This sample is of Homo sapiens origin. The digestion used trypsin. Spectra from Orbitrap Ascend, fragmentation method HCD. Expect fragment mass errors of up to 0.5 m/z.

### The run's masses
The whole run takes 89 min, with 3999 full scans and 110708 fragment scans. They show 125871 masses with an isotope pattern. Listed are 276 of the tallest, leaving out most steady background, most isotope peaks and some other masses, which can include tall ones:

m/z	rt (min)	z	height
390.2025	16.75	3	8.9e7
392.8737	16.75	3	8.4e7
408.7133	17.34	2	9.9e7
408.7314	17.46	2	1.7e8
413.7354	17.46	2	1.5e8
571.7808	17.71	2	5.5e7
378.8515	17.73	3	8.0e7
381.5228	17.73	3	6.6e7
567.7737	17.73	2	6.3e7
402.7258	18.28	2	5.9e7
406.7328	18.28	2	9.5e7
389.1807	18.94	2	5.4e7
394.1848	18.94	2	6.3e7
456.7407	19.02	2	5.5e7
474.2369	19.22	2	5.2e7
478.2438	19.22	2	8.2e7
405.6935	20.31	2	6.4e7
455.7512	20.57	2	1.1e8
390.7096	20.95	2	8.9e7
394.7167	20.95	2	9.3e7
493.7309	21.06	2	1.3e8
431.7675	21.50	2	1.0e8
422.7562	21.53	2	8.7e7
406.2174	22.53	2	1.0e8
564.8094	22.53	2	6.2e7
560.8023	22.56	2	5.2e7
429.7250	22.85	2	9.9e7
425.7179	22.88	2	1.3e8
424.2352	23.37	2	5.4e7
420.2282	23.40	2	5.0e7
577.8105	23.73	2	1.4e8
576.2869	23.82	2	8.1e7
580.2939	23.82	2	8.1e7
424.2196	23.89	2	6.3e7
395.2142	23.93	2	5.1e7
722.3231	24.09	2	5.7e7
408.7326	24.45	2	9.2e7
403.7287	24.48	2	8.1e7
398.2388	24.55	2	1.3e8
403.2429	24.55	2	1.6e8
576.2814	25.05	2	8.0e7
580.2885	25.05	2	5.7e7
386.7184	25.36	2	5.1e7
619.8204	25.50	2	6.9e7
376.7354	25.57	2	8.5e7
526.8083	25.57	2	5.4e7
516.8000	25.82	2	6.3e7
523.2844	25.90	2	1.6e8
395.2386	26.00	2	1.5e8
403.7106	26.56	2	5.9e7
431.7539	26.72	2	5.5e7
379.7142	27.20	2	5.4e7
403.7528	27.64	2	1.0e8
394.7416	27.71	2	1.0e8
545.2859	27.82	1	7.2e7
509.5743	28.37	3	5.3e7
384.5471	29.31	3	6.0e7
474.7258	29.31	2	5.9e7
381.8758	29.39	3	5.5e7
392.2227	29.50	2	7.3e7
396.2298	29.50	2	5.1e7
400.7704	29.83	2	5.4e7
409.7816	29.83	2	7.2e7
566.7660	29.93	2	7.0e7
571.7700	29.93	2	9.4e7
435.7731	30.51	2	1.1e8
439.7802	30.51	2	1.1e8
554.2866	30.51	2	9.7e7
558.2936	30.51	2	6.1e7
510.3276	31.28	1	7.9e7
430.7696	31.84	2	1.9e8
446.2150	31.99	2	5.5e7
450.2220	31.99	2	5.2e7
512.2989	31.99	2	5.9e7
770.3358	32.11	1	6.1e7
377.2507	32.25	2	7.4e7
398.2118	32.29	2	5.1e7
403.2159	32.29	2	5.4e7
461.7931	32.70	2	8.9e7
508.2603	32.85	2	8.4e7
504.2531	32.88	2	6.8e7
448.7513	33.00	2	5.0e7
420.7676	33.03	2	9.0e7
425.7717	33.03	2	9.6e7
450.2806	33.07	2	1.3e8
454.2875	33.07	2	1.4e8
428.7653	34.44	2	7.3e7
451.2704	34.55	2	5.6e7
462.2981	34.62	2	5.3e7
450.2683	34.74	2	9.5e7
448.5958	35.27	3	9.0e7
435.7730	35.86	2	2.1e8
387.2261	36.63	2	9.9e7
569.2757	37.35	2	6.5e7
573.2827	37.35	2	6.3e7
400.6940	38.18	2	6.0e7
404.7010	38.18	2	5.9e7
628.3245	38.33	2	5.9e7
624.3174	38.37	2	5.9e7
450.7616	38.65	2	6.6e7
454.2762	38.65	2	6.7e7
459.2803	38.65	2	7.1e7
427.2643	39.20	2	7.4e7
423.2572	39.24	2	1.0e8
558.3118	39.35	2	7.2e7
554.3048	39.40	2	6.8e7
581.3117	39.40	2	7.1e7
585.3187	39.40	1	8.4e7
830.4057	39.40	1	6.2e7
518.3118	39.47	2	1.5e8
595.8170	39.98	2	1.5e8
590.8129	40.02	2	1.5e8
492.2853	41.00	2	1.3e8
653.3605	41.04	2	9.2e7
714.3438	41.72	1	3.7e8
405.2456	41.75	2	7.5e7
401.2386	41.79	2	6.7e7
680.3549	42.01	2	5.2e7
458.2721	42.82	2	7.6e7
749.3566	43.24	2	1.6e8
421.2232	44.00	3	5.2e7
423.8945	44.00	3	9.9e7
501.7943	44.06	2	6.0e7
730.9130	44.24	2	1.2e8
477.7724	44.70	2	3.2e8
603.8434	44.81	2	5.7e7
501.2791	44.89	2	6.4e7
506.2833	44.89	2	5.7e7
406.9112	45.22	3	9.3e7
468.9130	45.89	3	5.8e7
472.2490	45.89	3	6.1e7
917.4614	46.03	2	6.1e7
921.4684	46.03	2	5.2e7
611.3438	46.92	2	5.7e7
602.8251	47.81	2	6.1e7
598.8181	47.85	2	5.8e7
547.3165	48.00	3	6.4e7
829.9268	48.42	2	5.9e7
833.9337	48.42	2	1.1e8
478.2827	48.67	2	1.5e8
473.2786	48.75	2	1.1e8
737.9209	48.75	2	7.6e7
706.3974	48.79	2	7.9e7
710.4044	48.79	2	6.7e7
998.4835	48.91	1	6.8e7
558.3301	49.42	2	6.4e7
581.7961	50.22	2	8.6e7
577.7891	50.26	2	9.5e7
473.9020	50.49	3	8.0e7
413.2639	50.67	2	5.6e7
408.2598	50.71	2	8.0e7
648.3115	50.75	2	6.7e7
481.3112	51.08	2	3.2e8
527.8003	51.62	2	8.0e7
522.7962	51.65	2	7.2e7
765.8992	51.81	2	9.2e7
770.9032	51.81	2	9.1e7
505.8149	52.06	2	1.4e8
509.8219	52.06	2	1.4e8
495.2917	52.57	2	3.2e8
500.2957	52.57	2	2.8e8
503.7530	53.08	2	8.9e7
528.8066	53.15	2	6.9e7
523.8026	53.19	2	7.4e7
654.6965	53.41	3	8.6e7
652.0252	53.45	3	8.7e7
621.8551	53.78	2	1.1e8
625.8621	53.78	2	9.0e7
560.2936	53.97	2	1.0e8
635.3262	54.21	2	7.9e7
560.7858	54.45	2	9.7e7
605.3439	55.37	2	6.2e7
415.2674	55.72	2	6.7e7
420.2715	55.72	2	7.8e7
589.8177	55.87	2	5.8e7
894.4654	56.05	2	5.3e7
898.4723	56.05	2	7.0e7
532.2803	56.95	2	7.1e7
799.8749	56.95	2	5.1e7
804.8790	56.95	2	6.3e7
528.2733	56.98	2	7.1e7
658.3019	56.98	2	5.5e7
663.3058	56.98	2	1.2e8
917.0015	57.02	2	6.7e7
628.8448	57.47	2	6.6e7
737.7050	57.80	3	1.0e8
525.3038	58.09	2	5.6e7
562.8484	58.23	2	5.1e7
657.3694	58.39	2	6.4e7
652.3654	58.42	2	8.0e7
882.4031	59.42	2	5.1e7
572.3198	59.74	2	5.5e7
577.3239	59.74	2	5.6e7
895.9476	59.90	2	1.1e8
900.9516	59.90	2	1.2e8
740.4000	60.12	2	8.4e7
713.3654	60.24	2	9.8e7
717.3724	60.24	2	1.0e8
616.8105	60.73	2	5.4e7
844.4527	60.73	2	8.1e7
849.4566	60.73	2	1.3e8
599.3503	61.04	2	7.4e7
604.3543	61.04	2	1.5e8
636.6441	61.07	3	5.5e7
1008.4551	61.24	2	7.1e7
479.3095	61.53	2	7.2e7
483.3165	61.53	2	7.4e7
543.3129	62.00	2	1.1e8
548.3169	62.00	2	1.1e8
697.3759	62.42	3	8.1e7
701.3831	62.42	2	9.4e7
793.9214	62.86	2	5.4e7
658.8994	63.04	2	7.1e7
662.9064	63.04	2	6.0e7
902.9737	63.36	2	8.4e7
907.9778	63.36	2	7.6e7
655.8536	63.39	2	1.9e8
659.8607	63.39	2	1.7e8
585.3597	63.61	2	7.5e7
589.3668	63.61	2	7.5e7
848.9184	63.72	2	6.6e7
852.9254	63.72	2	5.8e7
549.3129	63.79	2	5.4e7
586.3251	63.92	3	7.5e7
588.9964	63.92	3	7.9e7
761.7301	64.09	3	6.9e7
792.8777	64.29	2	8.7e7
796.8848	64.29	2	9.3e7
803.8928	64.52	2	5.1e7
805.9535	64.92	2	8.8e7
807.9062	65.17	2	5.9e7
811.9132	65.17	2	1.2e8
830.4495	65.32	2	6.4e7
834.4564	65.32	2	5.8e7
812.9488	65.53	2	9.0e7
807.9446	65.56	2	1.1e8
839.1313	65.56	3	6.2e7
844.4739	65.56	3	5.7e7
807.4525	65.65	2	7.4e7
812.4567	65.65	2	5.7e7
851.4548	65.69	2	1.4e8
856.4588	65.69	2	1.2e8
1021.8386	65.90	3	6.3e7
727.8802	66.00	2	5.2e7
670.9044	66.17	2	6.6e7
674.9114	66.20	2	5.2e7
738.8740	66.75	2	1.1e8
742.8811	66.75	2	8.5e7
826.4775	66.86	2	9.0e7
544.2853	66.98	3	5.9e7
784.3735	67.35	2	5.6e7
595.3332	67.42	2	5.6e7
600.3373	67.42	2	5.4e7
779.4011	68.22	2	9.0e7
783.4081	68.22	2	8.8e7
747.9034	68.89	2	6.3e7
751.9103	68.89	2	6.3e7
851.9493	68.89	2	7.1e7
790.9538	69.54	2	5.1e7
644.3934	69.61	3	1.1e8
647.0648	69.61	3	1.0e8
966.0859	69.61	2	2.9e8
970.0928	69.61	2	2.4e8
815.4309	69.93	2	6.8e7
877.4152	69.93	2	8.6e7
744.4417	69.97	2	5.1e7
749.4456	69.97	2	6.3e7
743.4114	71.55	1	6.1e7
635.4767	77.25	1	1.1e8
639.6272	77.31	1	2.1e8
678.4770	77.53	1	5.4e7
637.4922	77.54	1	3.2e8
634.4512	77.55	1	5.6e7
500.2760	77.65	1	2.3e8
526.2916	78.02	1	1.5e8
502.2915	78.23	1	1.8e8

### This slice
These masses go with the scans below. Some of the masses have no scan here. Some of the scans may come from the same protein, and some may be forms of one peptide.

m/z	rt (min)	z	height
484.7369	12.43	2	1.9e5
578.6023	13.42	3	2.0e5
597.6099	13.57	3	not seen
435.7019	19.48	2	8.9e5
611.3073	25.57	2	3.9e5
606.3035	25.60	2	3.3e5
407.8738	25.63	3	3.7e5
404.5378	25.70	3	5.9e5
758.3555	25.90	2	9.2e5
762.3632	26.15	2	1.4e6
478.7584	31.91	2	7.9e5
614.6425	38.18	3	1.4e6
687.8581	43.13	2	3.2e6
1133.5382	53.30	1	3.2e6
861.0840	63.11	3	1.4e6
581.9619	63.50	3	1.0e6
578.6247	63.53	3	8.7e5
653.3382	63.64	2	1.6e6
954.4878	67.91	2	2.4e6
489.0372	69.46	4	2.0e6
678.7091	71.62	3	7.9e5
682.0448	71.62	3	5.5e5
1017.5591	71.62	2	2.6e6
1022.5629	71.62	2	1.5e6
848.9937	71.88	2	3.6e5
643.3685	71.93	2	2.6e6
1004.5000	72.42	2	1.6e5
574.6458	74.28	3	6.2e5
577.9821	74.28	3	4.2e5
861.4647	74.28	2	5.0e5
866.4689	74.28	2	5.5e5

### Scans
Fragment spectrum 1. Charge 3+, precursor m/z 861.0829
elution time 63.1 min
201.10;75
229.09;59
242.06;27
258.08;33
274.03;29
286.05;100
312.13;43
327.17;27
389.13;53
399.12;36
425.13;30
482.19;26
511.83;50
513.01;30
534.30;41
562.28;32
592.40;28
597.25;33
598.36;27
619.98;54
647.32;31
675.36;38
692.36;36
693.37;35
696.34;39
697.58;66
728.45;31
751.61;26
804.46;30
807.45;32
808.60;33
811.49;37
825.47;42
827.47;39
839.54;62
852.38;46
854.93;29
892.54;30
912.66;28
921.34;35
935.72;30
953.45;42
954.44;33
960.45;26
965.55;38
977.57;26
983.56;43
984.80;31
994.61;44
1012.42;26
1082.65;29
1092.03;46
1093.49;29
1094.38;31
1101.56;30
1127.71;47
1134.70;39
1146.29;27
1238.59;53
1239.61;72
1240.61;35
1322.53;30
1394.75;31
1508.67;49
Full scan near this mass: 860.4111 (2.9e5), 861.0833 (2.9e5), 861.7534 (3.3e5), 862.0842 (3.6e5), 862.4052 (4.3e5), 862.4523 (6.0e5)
Proposed peptides:
1. DLGLPTEAYISVEEVHDDGTPTSK[Label:13C(6)15N(2)] (90%)
Protein: 26S proteasome non-ATPase regulatory subunit 7 (PSMD7, P51665)
Annotated peaks:
m/z 242.06: y2
m/z 965.55: y9
m/z 1322.53: y12
m/z 1508.67: y14
m/z 811.49: y15²⁺
m/z 1092.03: y20²⁺
m/z 728.45: y20³⁺
m/z 229.09: b2
m/z 286.05: b3
m/z 399.12: b4
m/z 597.25: b6
m/z 960.45: b9
m/z 201.10: a2
m/z 258.08: a3
m/z 696.34: y19³⁺ or y7-NH3
m/z 1012.42: b19-H2O²⁺ or b19-NH3²⁺

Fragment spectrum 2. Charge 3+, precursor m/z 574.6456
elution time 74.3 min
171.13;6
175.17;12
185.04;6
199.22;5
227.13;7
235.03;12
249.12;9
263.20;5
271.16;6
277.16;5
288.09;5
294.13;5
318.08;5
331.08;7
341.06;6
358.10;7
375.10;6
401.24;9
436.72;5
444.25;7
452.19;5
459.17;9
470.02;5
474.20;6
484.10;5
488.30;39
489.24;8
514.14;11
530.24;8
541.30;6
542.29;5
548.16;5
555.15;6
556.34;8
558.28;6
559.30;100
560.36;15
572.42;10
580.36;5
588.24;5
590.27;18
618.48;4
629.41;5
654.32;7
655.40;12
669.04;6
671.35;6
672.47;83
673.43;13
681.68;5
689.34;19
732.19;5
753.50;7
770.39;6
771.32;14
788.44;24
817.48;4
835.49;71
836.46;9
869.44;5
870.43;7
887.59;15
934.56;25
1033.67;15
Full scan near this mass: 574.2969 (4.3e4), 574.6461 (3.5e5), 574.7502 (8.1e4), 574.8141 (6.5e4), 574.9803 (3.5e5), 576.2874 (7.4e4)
Proposed peptides:
1. TNDQMVVVYLASLIR (99%)
Protein: 26S proteasome non-ATPase regulatory subunit 7 (PSMD7, P51665)
Annotated peaks:
m/z 175.17: y1
m/z 401.24: y3
m/z 488.30: y4
m/z 559.30: y5
m/z 672.47: y6
m/z 835.49: y7
m/z 934.56: y8
m/z 1033.67: y9
m/z 331.08: b3
m/z 459.17: b4
m/z 590.27: b5
m/z 689.34: b6
m/z 788.44: b7
m/z 887.59: b8
m/z 444.25: b8²⁺
m/z 655.40: y6-NH3
m/z 817.48: y7-H2O
m/z 671.35: b6-H2O
m/z 770.39: b7-H2O
m/z 771.32: b7-NH3
m/z 869.44: b8-H2O
m/z 870.43: b8-NH3
m/z 489.24: y4 M+1
m/z 560.36: y5 M+1
m/z 673.43: y6 M+1
m/z 836.46: y7 M+1

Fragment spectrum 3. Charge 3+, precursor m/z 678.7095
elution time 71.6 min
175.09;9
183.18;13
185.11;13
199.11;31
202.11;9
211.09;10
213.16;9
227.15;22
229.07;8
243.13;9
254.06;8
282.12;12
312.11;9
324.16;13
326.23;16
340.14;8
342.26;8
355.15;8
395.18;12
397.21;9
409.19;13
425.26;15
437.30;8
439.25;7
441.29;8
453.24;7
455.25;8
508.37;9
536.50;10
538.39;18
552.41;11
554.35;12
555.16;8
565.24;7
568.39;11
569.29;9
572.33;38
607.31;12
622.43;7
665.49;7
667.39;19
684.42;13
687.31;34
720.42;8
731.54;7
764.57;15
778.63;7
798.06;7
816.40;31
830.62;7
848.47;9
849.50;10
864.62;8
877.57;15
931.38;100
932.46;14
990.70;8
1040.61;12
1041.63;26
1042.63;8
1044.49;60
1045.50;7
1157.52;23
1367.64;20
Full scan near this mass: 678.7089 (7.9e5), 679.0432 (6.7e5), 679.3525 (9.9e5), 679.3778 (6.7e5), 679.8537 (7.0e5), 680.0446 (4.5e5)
Proposed peptides:
1. ILVVIEPLLIDEDYYAR (99%)
Protein: Splicing factor 3B subunit 1 (SF3B1, O75533)
Annotated peaks:
m/z 175.09: y1
m/z 409.19: y3
m/z 572.33: y4
m/z 687.31: y5
m/z 816.40: y6
m/z 931.38: y7
m/z 1044.49: y8
m/z 1157.52: y9
m/z 1367.64: y11
m/z 684.42: y11²⁺
m/z 227.15: b2
m/z 326.23: b3
m/z 425.26: b4
m/z 213.16: b4²⁺
m/z 538.39: b5
m/z 667.39: b6
m/z 764.57: b7
m/z 877.57: b8
m/z 439.25: b8²⁺
m/z 990.70: b9
m/z 552.41: b10²⁺
m/z 229.07: y2-NH3
m/z 554.35: y4-H2O
m/z 665.49: b12-H2O²⁺
m/z 199.11: a2
m/z 932.46: y7 M+1
m/z 1045.50: y8 M+1

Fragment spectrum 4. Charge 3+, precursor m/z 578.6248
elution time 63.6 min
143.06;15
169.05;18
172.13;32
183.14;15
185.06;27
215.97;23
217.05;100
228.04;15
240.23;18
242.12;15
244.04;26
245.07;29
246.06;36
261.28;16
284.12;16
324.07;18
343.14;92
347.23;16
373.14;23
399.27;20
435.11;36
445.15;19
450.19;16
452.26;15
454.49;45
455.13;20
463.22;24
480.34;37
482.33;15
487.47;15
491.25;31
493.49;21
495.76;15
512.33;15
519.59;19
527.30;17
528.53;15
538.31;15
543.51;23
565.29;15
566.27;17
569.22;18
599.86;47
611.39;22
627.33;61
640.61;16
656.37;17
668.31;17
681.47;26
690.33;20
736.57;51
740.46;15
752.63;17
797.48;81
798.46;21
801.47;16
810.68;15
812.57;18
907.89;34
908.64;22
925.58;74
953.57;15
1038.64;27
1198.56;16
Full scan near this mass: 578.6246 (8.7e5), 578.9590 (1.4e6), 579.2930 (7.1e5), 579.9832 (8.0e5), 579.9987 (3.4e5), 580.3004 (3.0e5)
Proposed peptides:
1. MLQYC[Carbamidomethyl]LQGLFHPAR (99%)
Protein: Splicing factor 3B subunit 1 (SF3B1, O75533)
Annotated peaks:
m/z 246.06: y2
m/z 343.14: y3
m/z 172.13: y3²⁺
m/z 480.34: y4
m/z 627.33: y5
m/z 740.46: y6
m/z 797.48: y7
m/z 399.27: y7²⁺
m/z 925.58: y8
m/z 1038.64: y9
m/z 1198.56: y10
m/z 599.86: y10²⁺
m/z 681.47: y11²⁺
m/z 245.07: b2
m/z 373.14: b3
m/z 217.05: a2
m/z 668.31: a5
m/z 463.22: y8²⁺ or y4-NH3
m/z 798.46: y7 M+1

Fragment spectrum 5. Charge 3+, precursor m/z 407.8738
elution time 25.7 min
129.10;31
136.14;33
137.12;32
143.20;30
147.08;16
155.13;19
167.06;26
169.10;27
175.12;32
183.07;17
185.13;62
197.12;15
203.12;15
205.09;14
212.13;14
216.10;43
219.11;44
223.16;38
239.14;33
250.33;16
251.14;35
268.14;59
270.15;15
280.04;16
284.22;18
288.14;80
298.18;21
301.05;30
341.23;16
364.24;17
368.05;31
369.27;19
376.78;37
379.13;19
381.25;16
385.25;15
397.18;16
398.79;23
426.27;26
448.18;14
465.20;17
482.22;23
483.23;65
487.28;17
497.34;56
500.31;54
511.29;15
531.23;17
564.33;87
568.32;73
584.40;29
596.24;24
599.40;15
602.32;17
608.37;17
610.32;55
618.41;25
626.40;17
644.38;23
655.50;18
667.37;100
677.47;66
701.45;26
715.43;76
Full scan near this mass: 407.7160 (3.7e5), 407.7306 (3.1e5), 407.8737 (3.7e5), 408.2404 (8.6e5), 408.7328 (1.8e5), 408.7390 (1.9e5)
Proposed peptides:
1. THEDIEAQIR[Label:13C(6)15N(4)] (99%)
Protein: Splicing factor 3B subunit 1 (SF3B1, O75533)
Annotated peaks:
m/z 185.13: y1
m/z 298.18: y2
m/z 426.27: y3
m/z 497.34: y4
m/z 626.40: y5
m/z 239.14: b2
m/z 483.23: b4
m/z 596.24: b5
m/z 398.79: b7²⁺
m/z 465.20: b4-H2O

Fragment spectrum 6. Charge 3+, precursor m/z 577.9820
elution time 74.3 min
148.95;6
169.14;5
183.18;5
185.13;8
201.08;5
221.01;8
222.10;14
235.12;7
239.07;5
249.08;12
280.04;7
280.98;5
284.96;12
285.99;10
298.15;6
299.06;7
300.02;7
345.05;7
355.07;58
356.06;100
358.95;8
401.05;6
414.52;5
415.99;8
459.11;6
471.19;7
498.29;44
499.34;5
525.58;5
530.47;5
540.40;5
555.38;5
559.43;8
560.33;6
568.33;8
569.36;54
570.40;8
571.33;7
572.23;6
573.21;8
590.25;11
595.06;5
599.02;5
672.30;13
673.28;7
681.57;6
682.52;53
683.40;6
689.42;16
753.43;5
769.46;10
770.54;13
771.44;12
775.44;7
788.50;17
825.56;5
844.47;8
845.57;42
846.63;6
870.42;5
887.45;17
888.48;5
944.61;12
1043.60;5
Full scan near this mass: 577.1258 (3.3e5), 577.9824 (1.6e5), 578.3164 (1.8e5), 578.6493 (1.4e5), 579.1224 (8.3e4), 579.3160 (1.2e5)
Compared with scan 2, the neutral mass is about 10.01 Da heavier. Shared peaks include scan 2's b5, b6, b7 and b8. Moved by the same mass: that scan's y1 to 185.13, y4 to 498.29, y5 to 569.36, y6 to 682.52, y7 to 845.57.
Proposed peptides:
1. TNDQMVVVYLASLIR[Label:13C(6)15N(4)] (99%)
Protein: 26S proteasome non-ATPase regulatory subunit 7 (PSMD7, P51665)
Annotated peaks:
m/z 185.13: y1
m/z 298.15: y2
m/z 498.29: y4
m/z 569.36: y5
m/z 682.52: y6
m/z 845.57: y7
m/z 944.61: y8
m/z 1043.60: y9
m/z 590.25: b5
m/z 689.42: b6
m/z 788.50: b7
m/z 887.45: b8
m/z 573.21: b5-NH3
m/z 672.30: b6-NH3
m/z 870.42: b8-NH3
m/z 499.34: y4 M+1
m/z 570.40: y5 M+1
m/z 673.28: b6-NH3 M+1
m/z 683.40: y6 M+1
m/z 846.63: y7 M+1
m/z 888.48: b8 M+1

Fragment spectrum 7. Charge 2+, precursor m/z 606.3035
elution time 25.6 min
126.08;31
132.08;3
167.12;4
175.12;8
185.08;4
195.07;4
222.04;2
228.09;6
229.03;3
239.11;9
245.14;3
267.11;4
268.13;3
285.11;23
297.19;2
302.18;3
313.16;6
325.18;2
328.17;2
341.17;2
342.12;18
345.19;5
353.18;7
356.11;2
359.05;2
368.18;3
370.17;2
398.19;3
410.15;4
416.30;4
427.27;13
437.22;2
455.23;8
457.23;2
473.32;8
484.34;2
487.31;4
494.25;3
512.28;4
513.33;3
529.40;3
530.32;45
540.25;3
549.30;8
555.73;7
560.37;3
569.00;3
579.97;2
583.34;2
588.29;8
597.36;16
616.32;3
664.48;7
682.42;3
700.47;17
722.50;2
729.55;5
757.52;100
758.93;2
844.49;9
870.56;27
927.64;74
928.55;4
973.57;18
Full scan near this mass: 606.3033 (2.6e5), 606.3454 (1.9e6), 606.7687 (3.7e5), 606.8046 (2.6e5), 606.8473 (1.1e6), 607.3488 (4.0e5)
Relative to scan 5, this peptide measures about 10.01 Da lighter. The peaks in common include scan 5's b2. Moved by the same mass: that scan's y1 to 175.12, y3 to 416.30, y4 to 487.31, y5 to 616.32.
Proposed peptides:
1. THEDIEAQIR (90%)
Protein: Splicing factor 3B subunit 1 (SF3B1, O75533)
Annotated peaks:
m/z 175.12: y1
m/z 416.30: y3
m/z 487.31: y4
m/z 616.32: y5
m/z 729.55: y6
m/z 844.49: y7
m/z 973.57: y8
m/z 239.11: b2
m/z 368.18: b3
m/z 455.23: a4
m/z 597.36: parent-H2O²⁺

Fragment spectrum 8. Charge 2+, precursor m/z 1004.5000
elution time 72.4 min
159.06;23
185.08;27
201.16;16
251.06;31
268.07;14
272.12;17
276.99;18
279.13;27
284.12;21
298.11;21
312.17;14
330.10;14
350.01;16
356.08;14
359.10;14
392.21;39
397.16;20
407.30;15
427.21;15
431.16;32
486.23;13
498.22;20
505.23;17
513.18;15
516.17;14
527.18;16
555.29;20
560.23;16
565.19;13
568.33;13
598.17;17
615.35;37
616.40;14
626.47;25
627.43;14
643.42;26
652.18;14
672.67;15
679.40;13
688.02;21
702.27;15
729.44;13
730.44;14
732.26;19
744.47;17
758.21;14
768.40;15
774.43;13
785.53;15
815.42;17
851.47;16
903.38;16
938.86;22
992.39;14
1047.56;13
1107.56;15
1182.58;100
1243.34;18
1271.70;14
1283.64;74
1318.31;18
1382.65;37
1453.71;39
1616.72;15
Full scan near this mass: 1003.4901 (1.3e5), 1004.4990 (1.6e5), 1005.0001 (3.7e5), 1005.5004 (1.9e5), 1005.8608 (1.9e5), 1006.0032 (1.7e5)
Proposed peptides:
1. DYIYAVTPLLEDALMDR[Label:13C(6)15N(4)] (99%)
Protein: Splicing factor 3B subunit 1 (SF3B1, O75533)
Annotated peaks:
m/z 185.08: y1
m/z 431.16: y3
m/z 615.35: y5
m/z 730.44: y6
m/z 1182.58: y10
m/z 1283.64: y11
m/z 1382.65: y12
m/z 1453.71: y13
m/z 1616.72: y14
m/z 279.13: b2
m/z 392.21: b3
m/z 555.29: b4
m/z 251.06: a2
m/z 527.18: a4 or y4-NH3
m/z 616.40: y5 M+1

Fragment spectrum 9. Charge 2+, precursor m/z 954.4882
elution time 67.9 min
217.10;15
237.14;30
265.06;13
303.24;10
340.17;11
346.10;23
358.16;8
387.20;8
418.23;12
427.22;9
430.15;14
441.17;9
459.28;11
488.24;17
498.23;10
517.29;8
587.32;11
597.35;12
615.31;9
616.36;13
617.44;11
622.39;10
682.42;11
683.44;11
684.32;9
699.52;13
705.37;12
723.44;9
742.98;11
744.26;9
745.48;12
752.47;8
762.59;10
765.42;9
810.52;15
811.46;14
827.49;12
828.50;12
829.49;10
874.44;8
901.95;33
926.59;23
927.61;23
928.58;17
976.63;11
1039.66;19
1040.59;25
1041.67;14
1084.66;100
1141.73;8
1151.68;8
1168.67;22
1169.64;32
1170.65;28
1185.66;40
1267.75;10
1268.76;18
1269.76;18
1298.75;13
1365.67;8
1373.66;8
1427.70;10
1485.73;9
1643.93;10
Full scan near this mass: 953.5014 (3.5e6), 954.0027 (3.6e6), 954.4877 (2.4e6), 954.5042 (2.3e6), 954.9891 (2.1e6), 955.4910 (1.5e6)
Proposed peptides:
1. TYTDELTPIESAVSVFK[Label:13C(6)15N(2)] (99%)
Protein: NADH dehydrogenase [ubiquinone] iron-sulfur protein 3, mitochondrial (NDUFS3, O75489)
Annotated peaks:
m/z 488.24: y4
m/z 587.32: y5
m/z 745.48: y7
m/z 874.44: y8
m/z 1084.66: y10
m/z 1185.66: y11
m/z 1298.75: y12
m/z 1427.70: y13
m/z 1643.93: y15
m/z 265.06: b2
m/z 723.44: b6
m/z 1168.67: y11-NH3
m/z 705.37: b6-H2O
m/z 237.14: a2

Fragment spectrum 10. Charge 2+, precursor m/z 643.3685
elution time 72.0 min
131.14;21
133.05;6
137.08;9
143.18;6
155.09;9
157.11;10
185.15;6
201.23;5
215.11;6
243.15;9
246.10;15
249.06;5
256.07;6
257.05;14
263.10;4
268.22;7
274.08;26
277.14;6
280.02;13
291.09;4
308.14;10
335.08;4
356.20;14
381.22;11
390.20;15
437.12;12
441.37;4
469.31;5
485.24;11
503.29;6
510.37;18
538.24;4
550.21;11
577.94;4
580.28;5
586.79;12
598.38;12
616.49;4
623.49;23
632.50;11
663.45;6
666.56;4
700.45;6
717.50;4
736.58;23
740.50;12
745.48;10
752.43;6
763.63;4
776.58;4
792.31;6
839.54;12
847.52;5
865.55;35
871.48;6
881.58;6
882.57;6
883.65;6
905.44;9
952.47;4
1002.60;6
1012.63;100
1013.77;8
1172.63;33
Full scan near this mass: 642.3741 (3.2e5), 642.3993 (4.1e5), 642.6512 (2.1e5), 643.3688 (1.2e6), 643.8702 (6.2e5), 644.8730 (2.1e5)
Proposed peptides:
1. IC[Carbamidomethyl]FELLELLK[Label:13C(6)15N(2)] (99%)
Protein: Splicing factor 3B subunit 1 (SF3B1, O75533)
Annotated peaks:
m/z 155.09: y1
m/z 268.22: y2
m/z 381.22: y3
m/z 510.37: y4
m/z 623.49: y5
m/z 736.58: y6
m/z 865.55: y7
m/z 1012.63: y8
m/z 1172.63: y9
m/z 586.79: y9²⁺
m/z 274.08: b2
m/z 550.21: b4
m/z 663.45: b5
m/z 905.44: b7
m/z 137.08: y1-H2O
m/z 847.52: y7-H2O
m/z 256.07: b2-H2O
m/z 257.05: b2-NH3
m/z 246.10: a2
m/z 1013.77: y8 M+1

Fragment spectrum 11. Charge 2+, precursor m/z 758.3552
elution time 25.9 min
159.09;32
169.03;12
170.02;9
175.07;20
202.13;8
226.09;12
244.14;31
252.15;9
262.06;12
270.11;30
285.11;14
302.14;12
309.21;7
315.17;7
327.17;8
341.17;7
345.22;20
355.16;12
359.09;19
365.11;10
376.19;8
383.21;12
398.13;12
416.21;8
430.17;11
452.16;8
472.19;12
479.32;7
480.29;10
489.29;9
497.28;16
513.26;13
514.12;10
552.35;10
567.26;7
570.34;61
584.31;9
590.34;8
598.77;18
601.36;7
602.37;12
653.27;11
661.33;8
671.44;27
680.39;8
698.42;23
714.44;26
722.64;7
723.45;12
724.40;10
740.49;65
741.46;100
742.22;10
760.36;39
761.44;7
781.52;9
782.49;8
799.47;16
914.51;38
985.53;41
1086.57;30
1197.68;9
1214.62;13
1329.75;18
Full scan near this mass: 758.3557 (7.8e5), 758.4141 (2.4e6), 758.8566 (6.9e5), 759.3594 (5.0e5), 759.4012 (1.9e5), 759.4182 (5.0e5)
Proposed peptides:
1. WDQTADQTPGATPK (99%)
Protein: Splicing factor 3B subunit 1 (SF3B1, O75533)
Annotated peaks:
m/z 244.14: y2
m/z 345.22: y3
m/z 416.21: y4
m/z 570.34: y6
m/z 671.44: y7
m/z 799.47: y8
m/z 914.51: y9
m/z 985.53: y10
m/z 1086.57: y11
m/z 1214.62: y12
m/z 1329.75: y13
m/z 302.14: b2
m/z 430.17: b3
m/z 602.37: b5
m/z 226.09: y2-H2O
m/z 552.35: y6-H2O
m/z 513.26: b4-H2O
m/z 584.31: b5-H2O
m/z 327.17: y3-H2O or y7-H2O²⁺

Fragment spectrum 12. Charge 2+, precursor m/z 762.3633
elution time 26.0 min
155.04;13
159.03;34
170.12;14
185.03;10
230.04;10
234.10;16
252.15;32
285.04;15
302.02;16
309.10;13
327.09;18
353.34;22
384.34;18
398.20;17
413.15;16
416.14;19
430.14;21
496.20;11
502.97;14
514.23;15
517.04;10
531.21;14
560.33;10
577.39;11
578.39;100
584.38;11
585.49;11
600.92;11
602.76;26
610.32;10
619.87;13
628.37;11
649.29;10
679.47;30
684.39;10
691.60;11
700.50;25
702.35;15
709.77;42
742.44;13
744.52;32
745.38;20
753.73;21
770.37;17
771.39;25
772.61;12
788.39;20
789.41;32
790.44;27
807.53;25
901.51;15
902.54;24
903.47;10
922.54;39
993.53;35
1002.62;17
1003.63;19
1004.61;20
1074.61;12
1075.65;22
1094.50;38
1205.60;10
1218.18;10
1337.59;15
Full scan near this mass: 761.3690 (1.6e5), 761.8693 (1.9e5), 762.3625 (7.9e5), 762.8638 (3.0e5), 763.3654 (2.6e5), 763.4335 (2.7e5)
Against scan 11, the neutral mass is about 8.02 Da heavier. The peaks in common include scan 11's b2 and b3. Shifted by that mass: that scan's y2 to 252.15, y3 to 353.34, y6 to 578.39, y7 to 679.47, y8 to 807.53.
Proposed peptides:
1. WDQTADQTPGATPK[Label:13C(6)15N(2)] (99%)
Protein: Splicing factor 3B subunit 1 (SF3B1, O75533)
Annotated peaks:
m/z 155.04: y1
m/z 252.15: y2
m/z 353.34: y3
m/z 578.39: y6
m/z 679.47: y7
m/z 807.53: y8
m/z 922.54: y9
m/z 993.53: y10
m/z 1094.50: y11
m/z 1337.59: y13
m/z 302.02: b2
m/z 430.14: b3
m/z 531.21: b4
m/z 560.33: y6-H2O
m/z 1205.60: y12-NH3
m/z 413.15: b3-NH3
m/z 514.23: b4-NH3
m/z 584.38: b5-H2O

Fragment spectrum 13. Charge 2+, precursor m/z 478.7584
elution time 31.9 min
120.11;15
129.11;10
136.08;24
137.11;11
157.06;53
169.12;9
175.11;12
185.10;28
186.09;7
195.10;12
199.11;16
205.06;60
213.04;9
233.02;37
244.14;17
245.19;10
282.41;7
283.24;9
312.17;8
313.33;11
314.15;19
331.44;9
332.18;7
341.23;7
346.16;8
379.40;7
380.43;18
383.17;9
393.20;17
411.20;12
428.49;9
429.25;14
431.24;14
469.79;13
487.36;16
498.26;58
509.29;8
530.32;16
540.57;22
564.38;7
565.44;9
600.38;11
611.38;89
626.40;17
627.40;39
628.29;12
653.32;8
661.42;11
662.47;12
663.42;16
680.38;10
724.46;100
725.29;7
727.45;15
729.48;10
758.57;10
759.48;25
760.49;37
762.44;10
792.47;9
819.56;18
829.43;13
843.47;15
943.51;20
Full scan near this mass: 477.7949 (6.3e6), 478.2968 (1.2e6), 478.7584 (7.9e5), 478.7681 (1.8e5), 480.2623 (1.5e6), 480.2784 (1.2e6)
Proposed peptides:
1. TMIISPER[Label:13C(6)15N(4)] (99%)
Protein: Splicing factor 3B subunit 1 (SF3B1, O75533)
Annotated peaks:
m/z 185.10: y1
m/z 314.15: y2
m/z 411.20: y3
m/z 498.26: y4
m/z 611.38: y5
m/z 724.46: y6
m/z 233.02: b2
m/z 346.16: b3
m/z 393.20: y3-H2O
m/z 205.06: a2
m/z 431.24: a4
m/z 469.79: parent-H2O²⁺
m/z 725.29: y6 M+1

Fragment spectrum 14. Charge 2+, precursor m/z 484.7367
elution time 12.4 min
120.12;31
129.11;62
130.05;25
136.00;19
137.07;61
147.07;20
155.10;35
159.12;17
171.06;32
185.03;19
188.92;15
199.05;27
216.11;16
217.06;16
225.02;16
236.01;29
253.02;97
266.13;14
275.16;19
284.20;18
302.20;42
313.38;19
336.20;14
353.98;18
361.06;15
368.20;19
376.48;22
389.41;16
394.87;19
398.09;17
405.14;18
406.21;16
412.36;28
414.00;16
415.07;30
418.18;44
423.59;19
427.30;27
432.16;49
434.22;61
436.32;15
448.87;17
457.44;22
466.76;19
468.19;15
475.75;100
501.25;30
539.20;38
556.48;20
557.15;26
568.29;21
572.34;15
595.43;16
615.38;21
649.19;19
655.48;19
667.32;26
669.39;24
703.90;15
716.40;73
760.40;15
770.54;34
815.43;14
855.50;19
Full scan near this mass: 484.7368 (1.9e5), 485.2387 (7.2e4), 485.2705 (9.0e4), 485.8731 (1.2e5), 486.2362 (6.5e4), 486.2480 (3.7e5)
Proposed peptides:
1. DHTNAQFK[Label:13C(6)15N(2)] (99%)
Protein: NADH dehydrogenase [ubiquinone] iron-sulfur protein 3, mitochondrial (NDUFS3, O75489)
Annotated peaks:
m/z 155.10: y1
m/z 302.20: y2
m/z 501.25: y4
m/z 615.38: y5
m/z 716.40: y6
m/z 427.30: y7²⁺
m/z 253.02: b2
m/z 353.98: b3
m/z 468.19: b4
m/z 539.20: b5
m/z 667.32: b6
m/z 137.07: y1-H2O
m/z 284.20: y2-H2O
m/z 336.20: b3-H2O
m/z 649.19: b6-H2O
m/z 225.02: a2
m/z 475.75: parent-H2O²⁺
m/z 120.12: imm(F)

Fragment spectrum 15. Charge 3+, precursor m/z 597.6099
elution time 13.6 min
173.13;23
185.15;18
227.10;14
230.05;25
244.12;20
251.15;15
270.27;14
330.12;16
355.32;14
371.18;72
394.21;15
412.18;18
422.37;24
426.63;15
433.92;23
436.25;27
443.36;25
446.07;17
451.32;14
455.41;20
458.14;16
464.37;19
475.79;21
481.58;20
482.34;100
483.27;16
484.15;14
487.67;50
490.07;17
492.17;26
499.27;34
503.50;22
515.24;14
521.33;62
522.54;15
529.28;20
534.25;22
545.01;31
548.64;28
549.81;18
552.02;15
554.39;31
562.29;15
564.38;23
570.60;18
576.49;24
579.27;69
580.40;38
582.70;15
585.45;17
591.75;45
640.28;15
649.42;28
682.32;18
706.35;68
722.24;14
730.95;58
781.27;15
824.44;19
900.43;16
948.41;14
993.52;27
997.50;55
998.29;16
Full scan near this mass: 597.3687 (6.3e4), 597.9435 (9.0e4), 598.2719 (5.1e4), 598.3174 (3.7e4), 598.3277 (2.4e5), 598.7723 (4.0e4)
Proposed peptides:
1. [Carbamidomethyl]-GDTPGHATPGHGGATSSAR (65%)
2. GD[Carbamidomethyl]TPGHATPGHGGATSSAR (10%)
3. anything else (25%)
Protein: Splicing factor 3B subunit 1 (SF3B1, O75533), if the peptide is right
Annotated peaks under the best match:
m/z 521.33: y5
m/z 649.42: y7
m/z 706.35: y8
m/z 422.37: y9²⁺
m/z 900.43: y10
m/z 997.50: y11
m/z 499.27: y11²⁺
m/z 585.45: y13²⁺
m/z 682.32: y15²⁺
m/z 730.95: y16²⁺
m/z 487.67: y16³⁺
m/z 230.05: b2
m/z 948.41: b10
m/z 591.75: parent-H2O³⁺

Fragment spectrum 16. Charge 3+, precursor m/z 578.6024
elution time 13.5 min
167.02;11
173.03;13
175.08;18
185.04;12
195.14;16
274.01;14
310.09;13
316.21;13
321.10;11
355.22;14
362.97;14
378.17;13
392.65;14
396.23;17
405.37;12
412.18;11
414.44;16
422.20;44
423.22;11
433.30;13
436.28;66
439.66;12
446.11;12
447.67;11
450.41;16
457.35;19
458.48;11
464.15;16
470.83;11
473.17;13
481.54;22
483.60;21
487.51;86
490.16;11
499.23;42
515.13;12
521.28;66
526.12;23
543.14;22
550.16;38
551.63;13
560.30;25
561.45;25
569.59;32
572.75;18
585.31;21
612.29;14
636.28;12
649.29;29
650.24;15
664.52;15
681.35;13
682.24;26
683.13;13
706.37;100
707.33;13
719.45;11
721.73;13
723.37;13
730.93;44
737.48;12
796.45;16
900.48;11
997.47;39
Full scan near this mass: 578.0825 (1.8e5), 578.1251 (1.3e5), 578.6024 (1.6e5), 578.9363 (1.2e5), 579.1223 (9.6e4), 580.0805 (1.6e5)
Proposed peptides:
1. GDTPGHATPGHGGATSSAR (99%)
Protein: Splicing factor 3B subunit 1 (SF3B1, O75533)
Annotated peaks:
m/z 175.08: y1
m/z 521.28: y5
m/z 649.29: y7
m/z 706.37: y8
m/z 422.20: y9²⁺
m/z 900.48: y10
m/z 997.47: y11
m/z 499.23: y11²⁺
m/z 550.16: y12²⁺
m/z 585.31: y13²⁺
m/z 436.28: y14³⁺
m/z 682.24: y15²⁺
m/z 730.93: y16²⁺
m/z 487.51: y16³⁺
m/z 173.03: b2
m/z 274.01: b3
m/z 636.28: b7
m/z 446.11: b10²⁺
m/z 543.14: b12²⁺
m/z 572.75: parent-H2O³⁺
m/z 650.24: y7 M+1
m/z 707.33: y8 M+1

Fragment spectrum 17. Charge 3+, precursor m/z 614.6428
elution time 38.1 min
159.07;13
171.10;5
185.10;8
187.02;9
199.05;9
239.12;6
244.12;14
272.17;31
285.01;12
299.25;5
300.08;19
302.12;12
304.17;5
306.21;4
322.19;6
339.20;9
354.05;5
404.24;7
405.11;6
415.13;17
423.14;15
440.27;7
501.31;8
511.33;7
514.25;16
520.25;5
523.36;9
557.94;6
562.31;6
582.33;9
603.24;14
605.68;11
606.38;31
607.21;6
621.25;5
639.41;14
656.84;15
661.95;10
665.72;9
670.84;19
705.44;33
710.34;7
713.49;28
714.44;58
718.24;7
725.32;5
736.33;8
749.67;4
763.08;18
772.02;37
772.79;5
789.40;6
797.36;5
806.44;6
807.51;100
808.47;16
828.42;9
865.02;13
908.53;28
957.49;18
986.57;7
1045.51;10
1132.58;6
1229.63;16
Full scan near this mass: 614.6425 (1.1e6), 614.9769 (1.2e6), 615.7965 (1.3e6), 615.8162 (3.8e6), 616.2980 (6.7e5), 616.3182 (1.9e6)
Proposed peptides:
1. IWDPTPSHTPAGAATPGR[Label:13C(6)15N(4)] (99%)
Protein: Splicing factor 3B subunit 1 (SF3B1, O75533)
Annotated peaks:
m/z 185.10: y1
m/z 339.20: y3
m/z 440.27: y4
m/z 511.33: y5
m/z 582.33: y6
m/z 639.41: y7
m/z 807.51: y9
m/z 404.24: y9²⁺
m/z 908.53: y10
m/z 1045.51: y11
m/z 523.36: y11²⁺
m/z 1229.63: y13
m/z 665.72: y14²⁺
m/z 714.44: y15²⁺
m/z 772.02: y16²⁺
m/z 865.02: y17²⁺
m/z 300.08: b2
m/z 415.13: b3
m/z 797.36: b7
m/z 322.19: y3-NH3
m/z 789.40: y9-H2O
m/z 606.38: y13-H2O²⁺
m/z 705.44: y15-H2O²⁺
m/z 763.08: y16-H2O²⁺
m/z 272.17: a2
m/z 159.07: imm(W)
m/z 808.47: y9 M+1

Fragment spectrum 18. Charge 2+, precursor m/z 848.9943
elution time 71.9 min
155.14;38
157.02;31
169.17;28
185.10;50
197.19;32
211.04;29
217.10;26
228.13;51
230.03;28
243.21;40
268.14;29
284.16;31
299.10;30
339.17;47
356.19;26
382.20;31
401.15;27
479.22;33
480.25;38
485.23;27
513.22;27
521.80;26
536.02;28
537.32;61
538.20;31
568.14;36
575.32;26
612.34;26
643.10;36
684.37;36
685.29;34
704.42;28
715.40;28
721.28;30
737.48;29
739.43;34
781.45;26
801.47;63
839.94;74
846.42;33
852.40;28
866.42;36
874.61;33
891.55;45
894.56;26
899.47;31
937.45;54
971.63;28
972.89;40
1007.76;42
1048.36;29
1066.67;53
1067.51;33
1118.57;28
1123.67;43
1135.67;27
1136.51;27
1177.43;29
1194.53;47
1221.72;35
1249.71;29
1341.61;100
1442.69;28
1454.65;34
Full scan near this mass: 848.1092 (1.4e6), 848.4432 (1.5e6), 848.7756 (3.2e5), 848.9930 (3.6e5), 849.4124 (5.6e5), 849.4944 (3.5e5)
Proposed peptides:
1. AIGPHDVLATLLNNLK[Label:13C(6)15N(2)] (99%)
Protein: Splicing factor 3B subunit 1 (SF3B1, O75533)
Annotated peaks:
m/z 155.14: y1
m/z 268.14: y2
m/z 382.20: y3
m/z 894.56: y8
m/z 1007.76: y9
m/z 1221.72: y11
m/z 185.10: b2
m/z 339.17: b4
m/z 874.61: b9
m/z 715.40: b14²⁺
m/z 704.42: y6-H2O
m/z 157.02: a2
m/z 839.94: parent-H2O²⁺

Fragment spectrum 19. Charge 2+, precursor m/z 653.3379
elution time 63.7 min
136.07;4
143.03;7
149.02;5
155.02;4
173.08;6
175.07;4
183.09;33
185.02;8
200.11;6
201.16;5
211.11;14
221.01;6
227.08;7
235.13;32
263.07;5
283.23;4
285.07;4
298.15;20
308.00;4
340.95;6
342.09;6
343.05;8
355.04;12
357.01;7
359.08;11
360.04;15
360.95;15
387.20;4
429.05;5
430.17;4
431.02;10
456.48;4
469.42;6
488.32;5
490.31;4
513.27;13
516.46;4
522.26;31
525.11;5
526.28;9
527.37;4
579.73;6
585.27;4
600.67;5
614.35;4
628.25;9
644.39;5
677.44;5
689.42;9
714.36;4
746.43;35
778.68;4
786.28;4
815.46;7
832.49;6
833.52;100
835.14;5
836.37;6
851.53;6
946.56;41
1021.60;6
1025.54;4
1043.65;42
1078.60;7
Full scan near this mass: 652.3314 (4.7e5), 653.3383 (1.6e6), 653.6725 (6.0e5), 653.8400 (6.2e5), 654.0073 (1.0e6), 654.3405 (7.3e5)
Proposed peptides:
1. DFPLSGYVELR[Label:13C(6)15N(4)] (99%)
Protein: NADH dehydrogenase [ubiquinone] iron-sulfur protein 3, mitochondrial (NDUFS3, O75489)
Annotated peaks:
m/z 185.02: y1
m/z 298.15: y2
m/z 526.28: y4
m/z 689.42: y5
m/z 746.43: y6
m/z 833.52: y7
m/z 946.56: y8
m/z 1043.65: y9
m/z 522.26: y9²⁺
m/z 263.07: b2
m/z 360.04: b3
m/z 815.46: y7-H2O
m/z 1025.54: y9-H2O
m/z 513.27: y9-H2O²⁺
m/z 235.13: a2
m/z 136.07: imm(Y)
m/z 527.37: y4 M+1

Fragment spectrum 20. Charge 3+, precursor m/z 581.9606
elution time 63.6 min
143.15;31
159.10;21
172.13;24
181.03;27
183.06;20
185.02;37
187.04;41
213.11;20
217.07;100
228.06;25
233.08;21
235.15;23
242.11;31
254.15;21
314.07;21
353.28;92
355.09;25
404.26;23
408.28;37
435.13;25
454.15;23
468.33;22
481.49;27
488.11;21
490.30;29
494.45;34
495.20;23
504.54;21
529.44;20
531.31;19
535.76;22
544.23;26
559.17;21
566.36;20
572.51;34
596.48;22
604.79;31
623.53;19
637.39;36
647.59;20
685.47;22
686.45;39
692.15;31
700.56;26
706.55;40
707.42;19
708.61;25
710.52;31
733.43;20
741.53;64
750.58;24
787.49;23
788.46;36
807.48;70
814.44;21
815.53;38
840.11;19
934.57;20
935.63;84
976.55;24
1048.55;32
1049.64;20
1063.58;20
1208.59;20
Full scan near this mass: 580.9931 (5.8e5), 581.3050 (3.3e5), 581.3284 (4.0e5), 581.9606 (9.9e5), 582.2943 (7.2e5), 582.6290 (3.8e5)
Against scan 4, the neutral mass is about 10.01 Da heavier. Moved by the same mass, divided by the ion's charge: scan 4's y3 to 353.28, y4 to 490.30, y5 to 637.39, y7 to 807.48, y7²⁺ to 404.26.
Proposed peptides:
1. MLQYC[Carbamidomethyl]LQGLFHPAR[Label:13C(6)15N(4)] (99%)
Protein: Splicing factor 3B subunit 1 (SF3B1, O75533)
Annotated peaks:
m/z 185.02: y1
m/z 353.28: y3
m/z 490.30: y4
m/z 637.39: y5
m/z 807.48: y7
m/z 404.26: y7²⁺
m/z 935.63: y8
m/z 468.33: y8²⁺
m/z 1048.55: y9
m/z 1208.59: y10
m/z 604.79: y10²⁺
m/z 686.45: y11²⁺
m/z 733.43: y6-NH3
m/z 217.07: a2
m/z 750.58: y12²⁺ or y6
m/z 1049.64: y9 M+1

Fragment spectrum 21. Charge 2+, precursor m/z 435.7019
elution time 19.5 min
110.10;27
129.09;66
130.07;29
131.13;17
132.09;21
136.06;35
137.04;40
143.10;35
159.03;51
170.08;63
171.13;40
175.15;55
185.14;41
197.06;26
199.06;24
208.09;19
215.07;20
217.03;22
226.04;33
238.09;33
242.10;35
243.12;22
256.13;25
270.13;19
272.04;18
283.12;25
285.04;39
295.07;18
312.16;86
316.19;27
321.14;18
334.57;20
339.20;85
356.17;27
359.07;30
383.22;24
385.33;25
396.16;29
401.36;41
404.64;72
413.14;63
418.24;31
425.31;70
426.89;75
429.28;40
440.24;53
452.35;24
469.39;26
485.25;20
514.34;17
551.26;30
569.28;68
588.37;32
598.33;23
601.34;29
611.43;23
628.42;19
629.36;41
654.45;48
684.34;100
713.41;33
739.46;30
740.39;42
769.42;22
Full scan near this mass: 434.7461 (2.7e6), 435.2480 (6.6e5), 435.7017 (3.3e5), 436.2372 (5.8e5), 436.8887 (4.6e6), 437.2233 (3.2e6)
Proposed peptides:
1. WDETPGR[Label:13C(6)15N(4)] (99%)
Protein: Splicing factor 3B subunit 1 (SF3B1, O75533)
Annotated peaks:
m/z 185.14: y1
m/z 242.10: y2
m/z 339.20: y3
m/z 440.24: y4
m/z 569.28: y5
m/z 684.34: y6
m/z 321.14: y3-H2O
m/z 413.14: b3-H2O
m/z 426.89: parent-H2O²⁺

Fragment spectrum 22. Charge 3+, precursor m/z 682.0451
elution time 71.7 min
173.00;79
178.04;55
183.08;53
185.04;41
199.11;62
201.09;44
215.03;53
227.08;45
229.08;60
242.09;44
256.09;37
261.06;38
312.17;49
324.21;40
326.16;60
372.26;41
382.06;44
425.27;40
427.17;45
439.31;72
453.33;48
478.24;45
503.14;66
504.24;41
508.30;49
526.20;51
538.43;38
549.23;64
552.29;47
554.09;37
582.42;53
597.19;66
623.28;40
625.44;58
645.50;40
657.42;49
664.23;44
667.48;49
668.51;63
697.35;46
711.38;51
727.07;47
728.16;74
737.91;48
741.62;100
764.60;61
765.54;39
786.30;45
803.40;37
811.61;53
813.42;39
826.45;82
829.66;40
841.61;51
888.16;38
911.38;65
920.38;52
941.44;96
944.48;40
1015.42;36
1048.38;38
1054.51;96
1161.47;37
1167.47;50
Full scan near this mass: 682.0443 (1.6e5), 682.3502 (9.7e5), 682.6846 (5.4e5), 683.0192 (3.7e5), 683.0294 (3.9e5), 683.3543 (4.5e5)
Against scan 3, this peptide measures about 10.01 Da heavier. Recurring here: that scan's b4, b5, b6, b7 and b8²⁺. Moved by the same mass: scan 3's y1 to 185.04, y4 to 582.42, y5 to 697.35, y6 to 826.45, y7 to 941.44.
Proposed peptides:
1. ILVVIEPLLIDEDYYAR[Label:13C(6)15N(4)] (99%)
Protein: Splicing factor 3B subunit 1 (SF3B1, O75533)
Annotated peaks:
m/z 185.04: y1
m/z 256.09: y2
m/z 582.42: y4
m/z 697.35: y5
m/z 826.45: y6
m/z 941.44: y7
m/z 1054.51: y8
m/z 425.27: b4
m/z 538.43: b5
m/z 667.48: b6
m/z 764.60: b7
m/z 439.31: b8²⁺
m/z 813.42: b14²⁺
m/z 765.54: b7 M+1

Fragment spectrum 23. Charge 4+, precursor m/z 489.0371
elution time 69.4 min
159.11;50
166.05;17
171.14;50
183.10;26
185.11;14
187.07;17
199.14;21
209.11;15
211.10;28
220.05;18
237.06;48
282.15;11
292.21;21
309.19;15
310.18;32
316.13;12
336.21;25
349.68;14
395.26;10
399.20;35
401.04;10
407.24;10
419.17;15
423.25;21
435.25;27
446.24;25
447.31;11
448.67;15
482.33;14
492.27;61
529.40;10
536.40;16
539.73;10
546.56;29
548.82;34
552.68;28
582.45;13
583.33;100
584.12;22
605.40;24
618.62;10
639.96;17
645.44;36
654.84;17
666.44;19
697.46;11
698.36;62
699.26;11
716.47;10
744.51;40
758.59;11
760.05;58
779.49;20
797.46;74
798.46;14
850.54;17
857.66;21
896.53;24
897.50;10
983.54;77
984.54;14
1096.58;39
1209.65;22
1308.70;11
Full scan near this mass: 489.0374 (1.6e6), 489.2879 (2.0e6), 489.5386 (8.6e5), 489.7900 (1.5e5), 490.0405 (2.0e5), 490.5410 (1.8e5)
Proposed peptides:
1. VVVHPLVLLSVVDHFNR[Label:13C(6)15N(4)] (99%)
Protein: 26S proteasome non-ATPase regulatory subunit 7 (PSMD7, P51665)
Annotated peaks:
m/z 185.11: y1
m/z 446.24: y3
m/z 583.33: y4
m/z 292.21: y4²⁺
m/z 698.36: y5
m/z 349.68: y5²⁺
m/z 797.46: y6
m/z 399.20: y6²⁺
m/z 896.53: y7
m/z 983.54: y8
m/z 492.27: y8²⁺
m/z 1096.58: y9
m/z 548.82: y9²⁺
m/z 1209.65: y10
m/z 605.40: y10²⁺
m/z 1308.70: y11
m/z 654.84: y11²⁺
m/z 760.05: y13²⁺
m/z 199.14: b2
m/z 435.25: b4
m/z 645.44: b6
m/z 744.51: b7
m/z 857.66: b8
m/z 529.40: b10²⁺
m/z 282.15: y2-NH3
m/z 171.14: a2
m/z 716.47: a7
m/z 552.68: b15³⁺ or y14³⁺
m/z 699.26: y5 M+1
m/z 798.46: y6 M+1
m/z 897.50: y7 M+1
m/z 984.54: y8 M+1

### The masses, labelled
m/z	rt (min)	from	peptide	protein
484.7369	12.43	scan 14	DHTNAQFK[Label:13C(6)15N(2)]	NDUFS3
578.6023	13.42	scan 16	GDTPGHATPGHGGATSSAR	SF3B1
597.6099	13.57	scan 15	[Carbamidomethyl]-GDTPGHATPGHGGATSSAR (uncertain)	SF3B1, if the peptide is right
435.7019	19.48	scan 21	WDETPGR[Label:13C(6)15N(4)]	SF3B1
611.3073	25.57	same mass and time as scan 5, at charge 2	THEDIEAQIR[Label:13C(6)15N(4)]	SF3B1
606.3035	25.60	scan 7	THEDIEAQIR	SF3B1
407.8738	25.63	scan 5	THEDIEAQIR[Label:13C(6)15N(4)]	SF3B1
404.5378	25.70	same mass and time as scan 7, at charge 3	THEDIEAQIR	SF3B1
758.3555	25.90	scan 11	WDQTADQTPGATPK	SF3B1
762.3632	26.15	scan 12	WDQTADQTPGATPK[Label:13C(6)15N(2)]	SF3B1
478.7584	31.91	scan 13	TMIISPER[Label:13C(6)15N(4)]	SF3B1
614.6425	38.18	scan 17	IWDPTPSHTPAGAATPGR[Label:13C(6)15N(4)]	SF3B1
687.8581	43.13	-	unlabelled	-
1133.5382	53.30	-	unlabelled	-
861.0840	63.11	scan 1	DLGLPTEAYISVEEVHDDGTPTSK[Label:13C(6)15N(2)]	PSMD7
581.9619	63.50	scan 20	MLQYC[Carbamidomethyl]LQGLFHPAR[Label:13C(6)15N(4)]	SF3B1
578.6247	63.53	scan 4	MLQYC[Carbamidomethyl]LQGLFHPAR	SF3B1
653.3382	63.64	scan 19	DFPLSGYVELR[Label:13C(6)15N(4)]	NDUFS3
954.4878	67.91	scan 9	TYTDELTPIESAVSVFK[Label:13C(6)15N(2)]	NDUFS3
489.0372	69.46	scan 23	VVVHPLVLLSVVDHFNR[Label:13C(6)15N(4)]	PSMD7
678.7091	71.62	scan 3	ILVVIEPLLIDEDYYAR	SF3B1
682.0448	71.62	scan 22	ILVVIEPLLIDEDYYAR[Label:13C(6)15N(4)]	SF3B1
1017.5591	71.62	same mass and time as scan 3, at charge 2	ILVVIEPLLIDEDYYAR	SF3B1
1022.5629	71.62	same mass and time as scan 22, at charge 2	ILVVIEPLLIDEDYYAR[Label:13C(6)15N(4)]	SF3B1
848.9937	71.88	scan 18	AIGPHDVLATLLNNLK[Label:13C(6)15N(2)]	SF3B1
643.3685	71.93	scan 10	IC[Carbamidomethyl]FELLELLK[Label:13C(6)15N(2)]	SF3B1
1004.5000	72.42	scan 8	DYIYAVTPLLEDALMDR[Label:13C(6)15N(4)]	SF3B1
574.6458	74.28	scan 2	TNDQMVVVYLASLIR	PSMD7
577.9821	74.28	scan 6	TNDQMVVVYLASLIR[Label:13C(6)15N(4)]	PSMD7
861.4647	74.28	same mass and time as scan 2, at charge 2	TNDQMVVVYLASLIR	PSMD7
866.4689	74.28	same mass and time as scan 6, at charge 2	TNDQMVVVYLASLIR[Label:13C(6)15N(4)]	PSMD7

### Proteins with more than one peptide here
- Scans 1, 2, 6 and 23: 3 peptides of 26S proteasome non-ATPase regulatory subunit 7 (PSMD7, P51665). These scans cover residues 9-25, 130-153 and 253-267 of its 324 residues.
- Scans 3, 4, 5, 7, 8, 10, 11, 12, 13, 16, 17, 18, 20, 21 and 22: 11 peptides of Splicing factor 3B subunit 1 (SF3B1, O75533). These scans cover residues 7-16, 125-132, 200-213, 232-238, 253-289, 574-590, 1058-1067, 1087-1102, 1164-1180 and 1246-1259 of its 1304 residues. Scan 15 may belong here too.
- Scans 9, 14 and 19: 3 peptides of NADH dehydrogenase [ubiquinone] iron-sulfur protein 3, mitochondrial (NDUFS3, O75489). These scans cover residues 102-109, 145-161 and 201-211 of its 264 residues.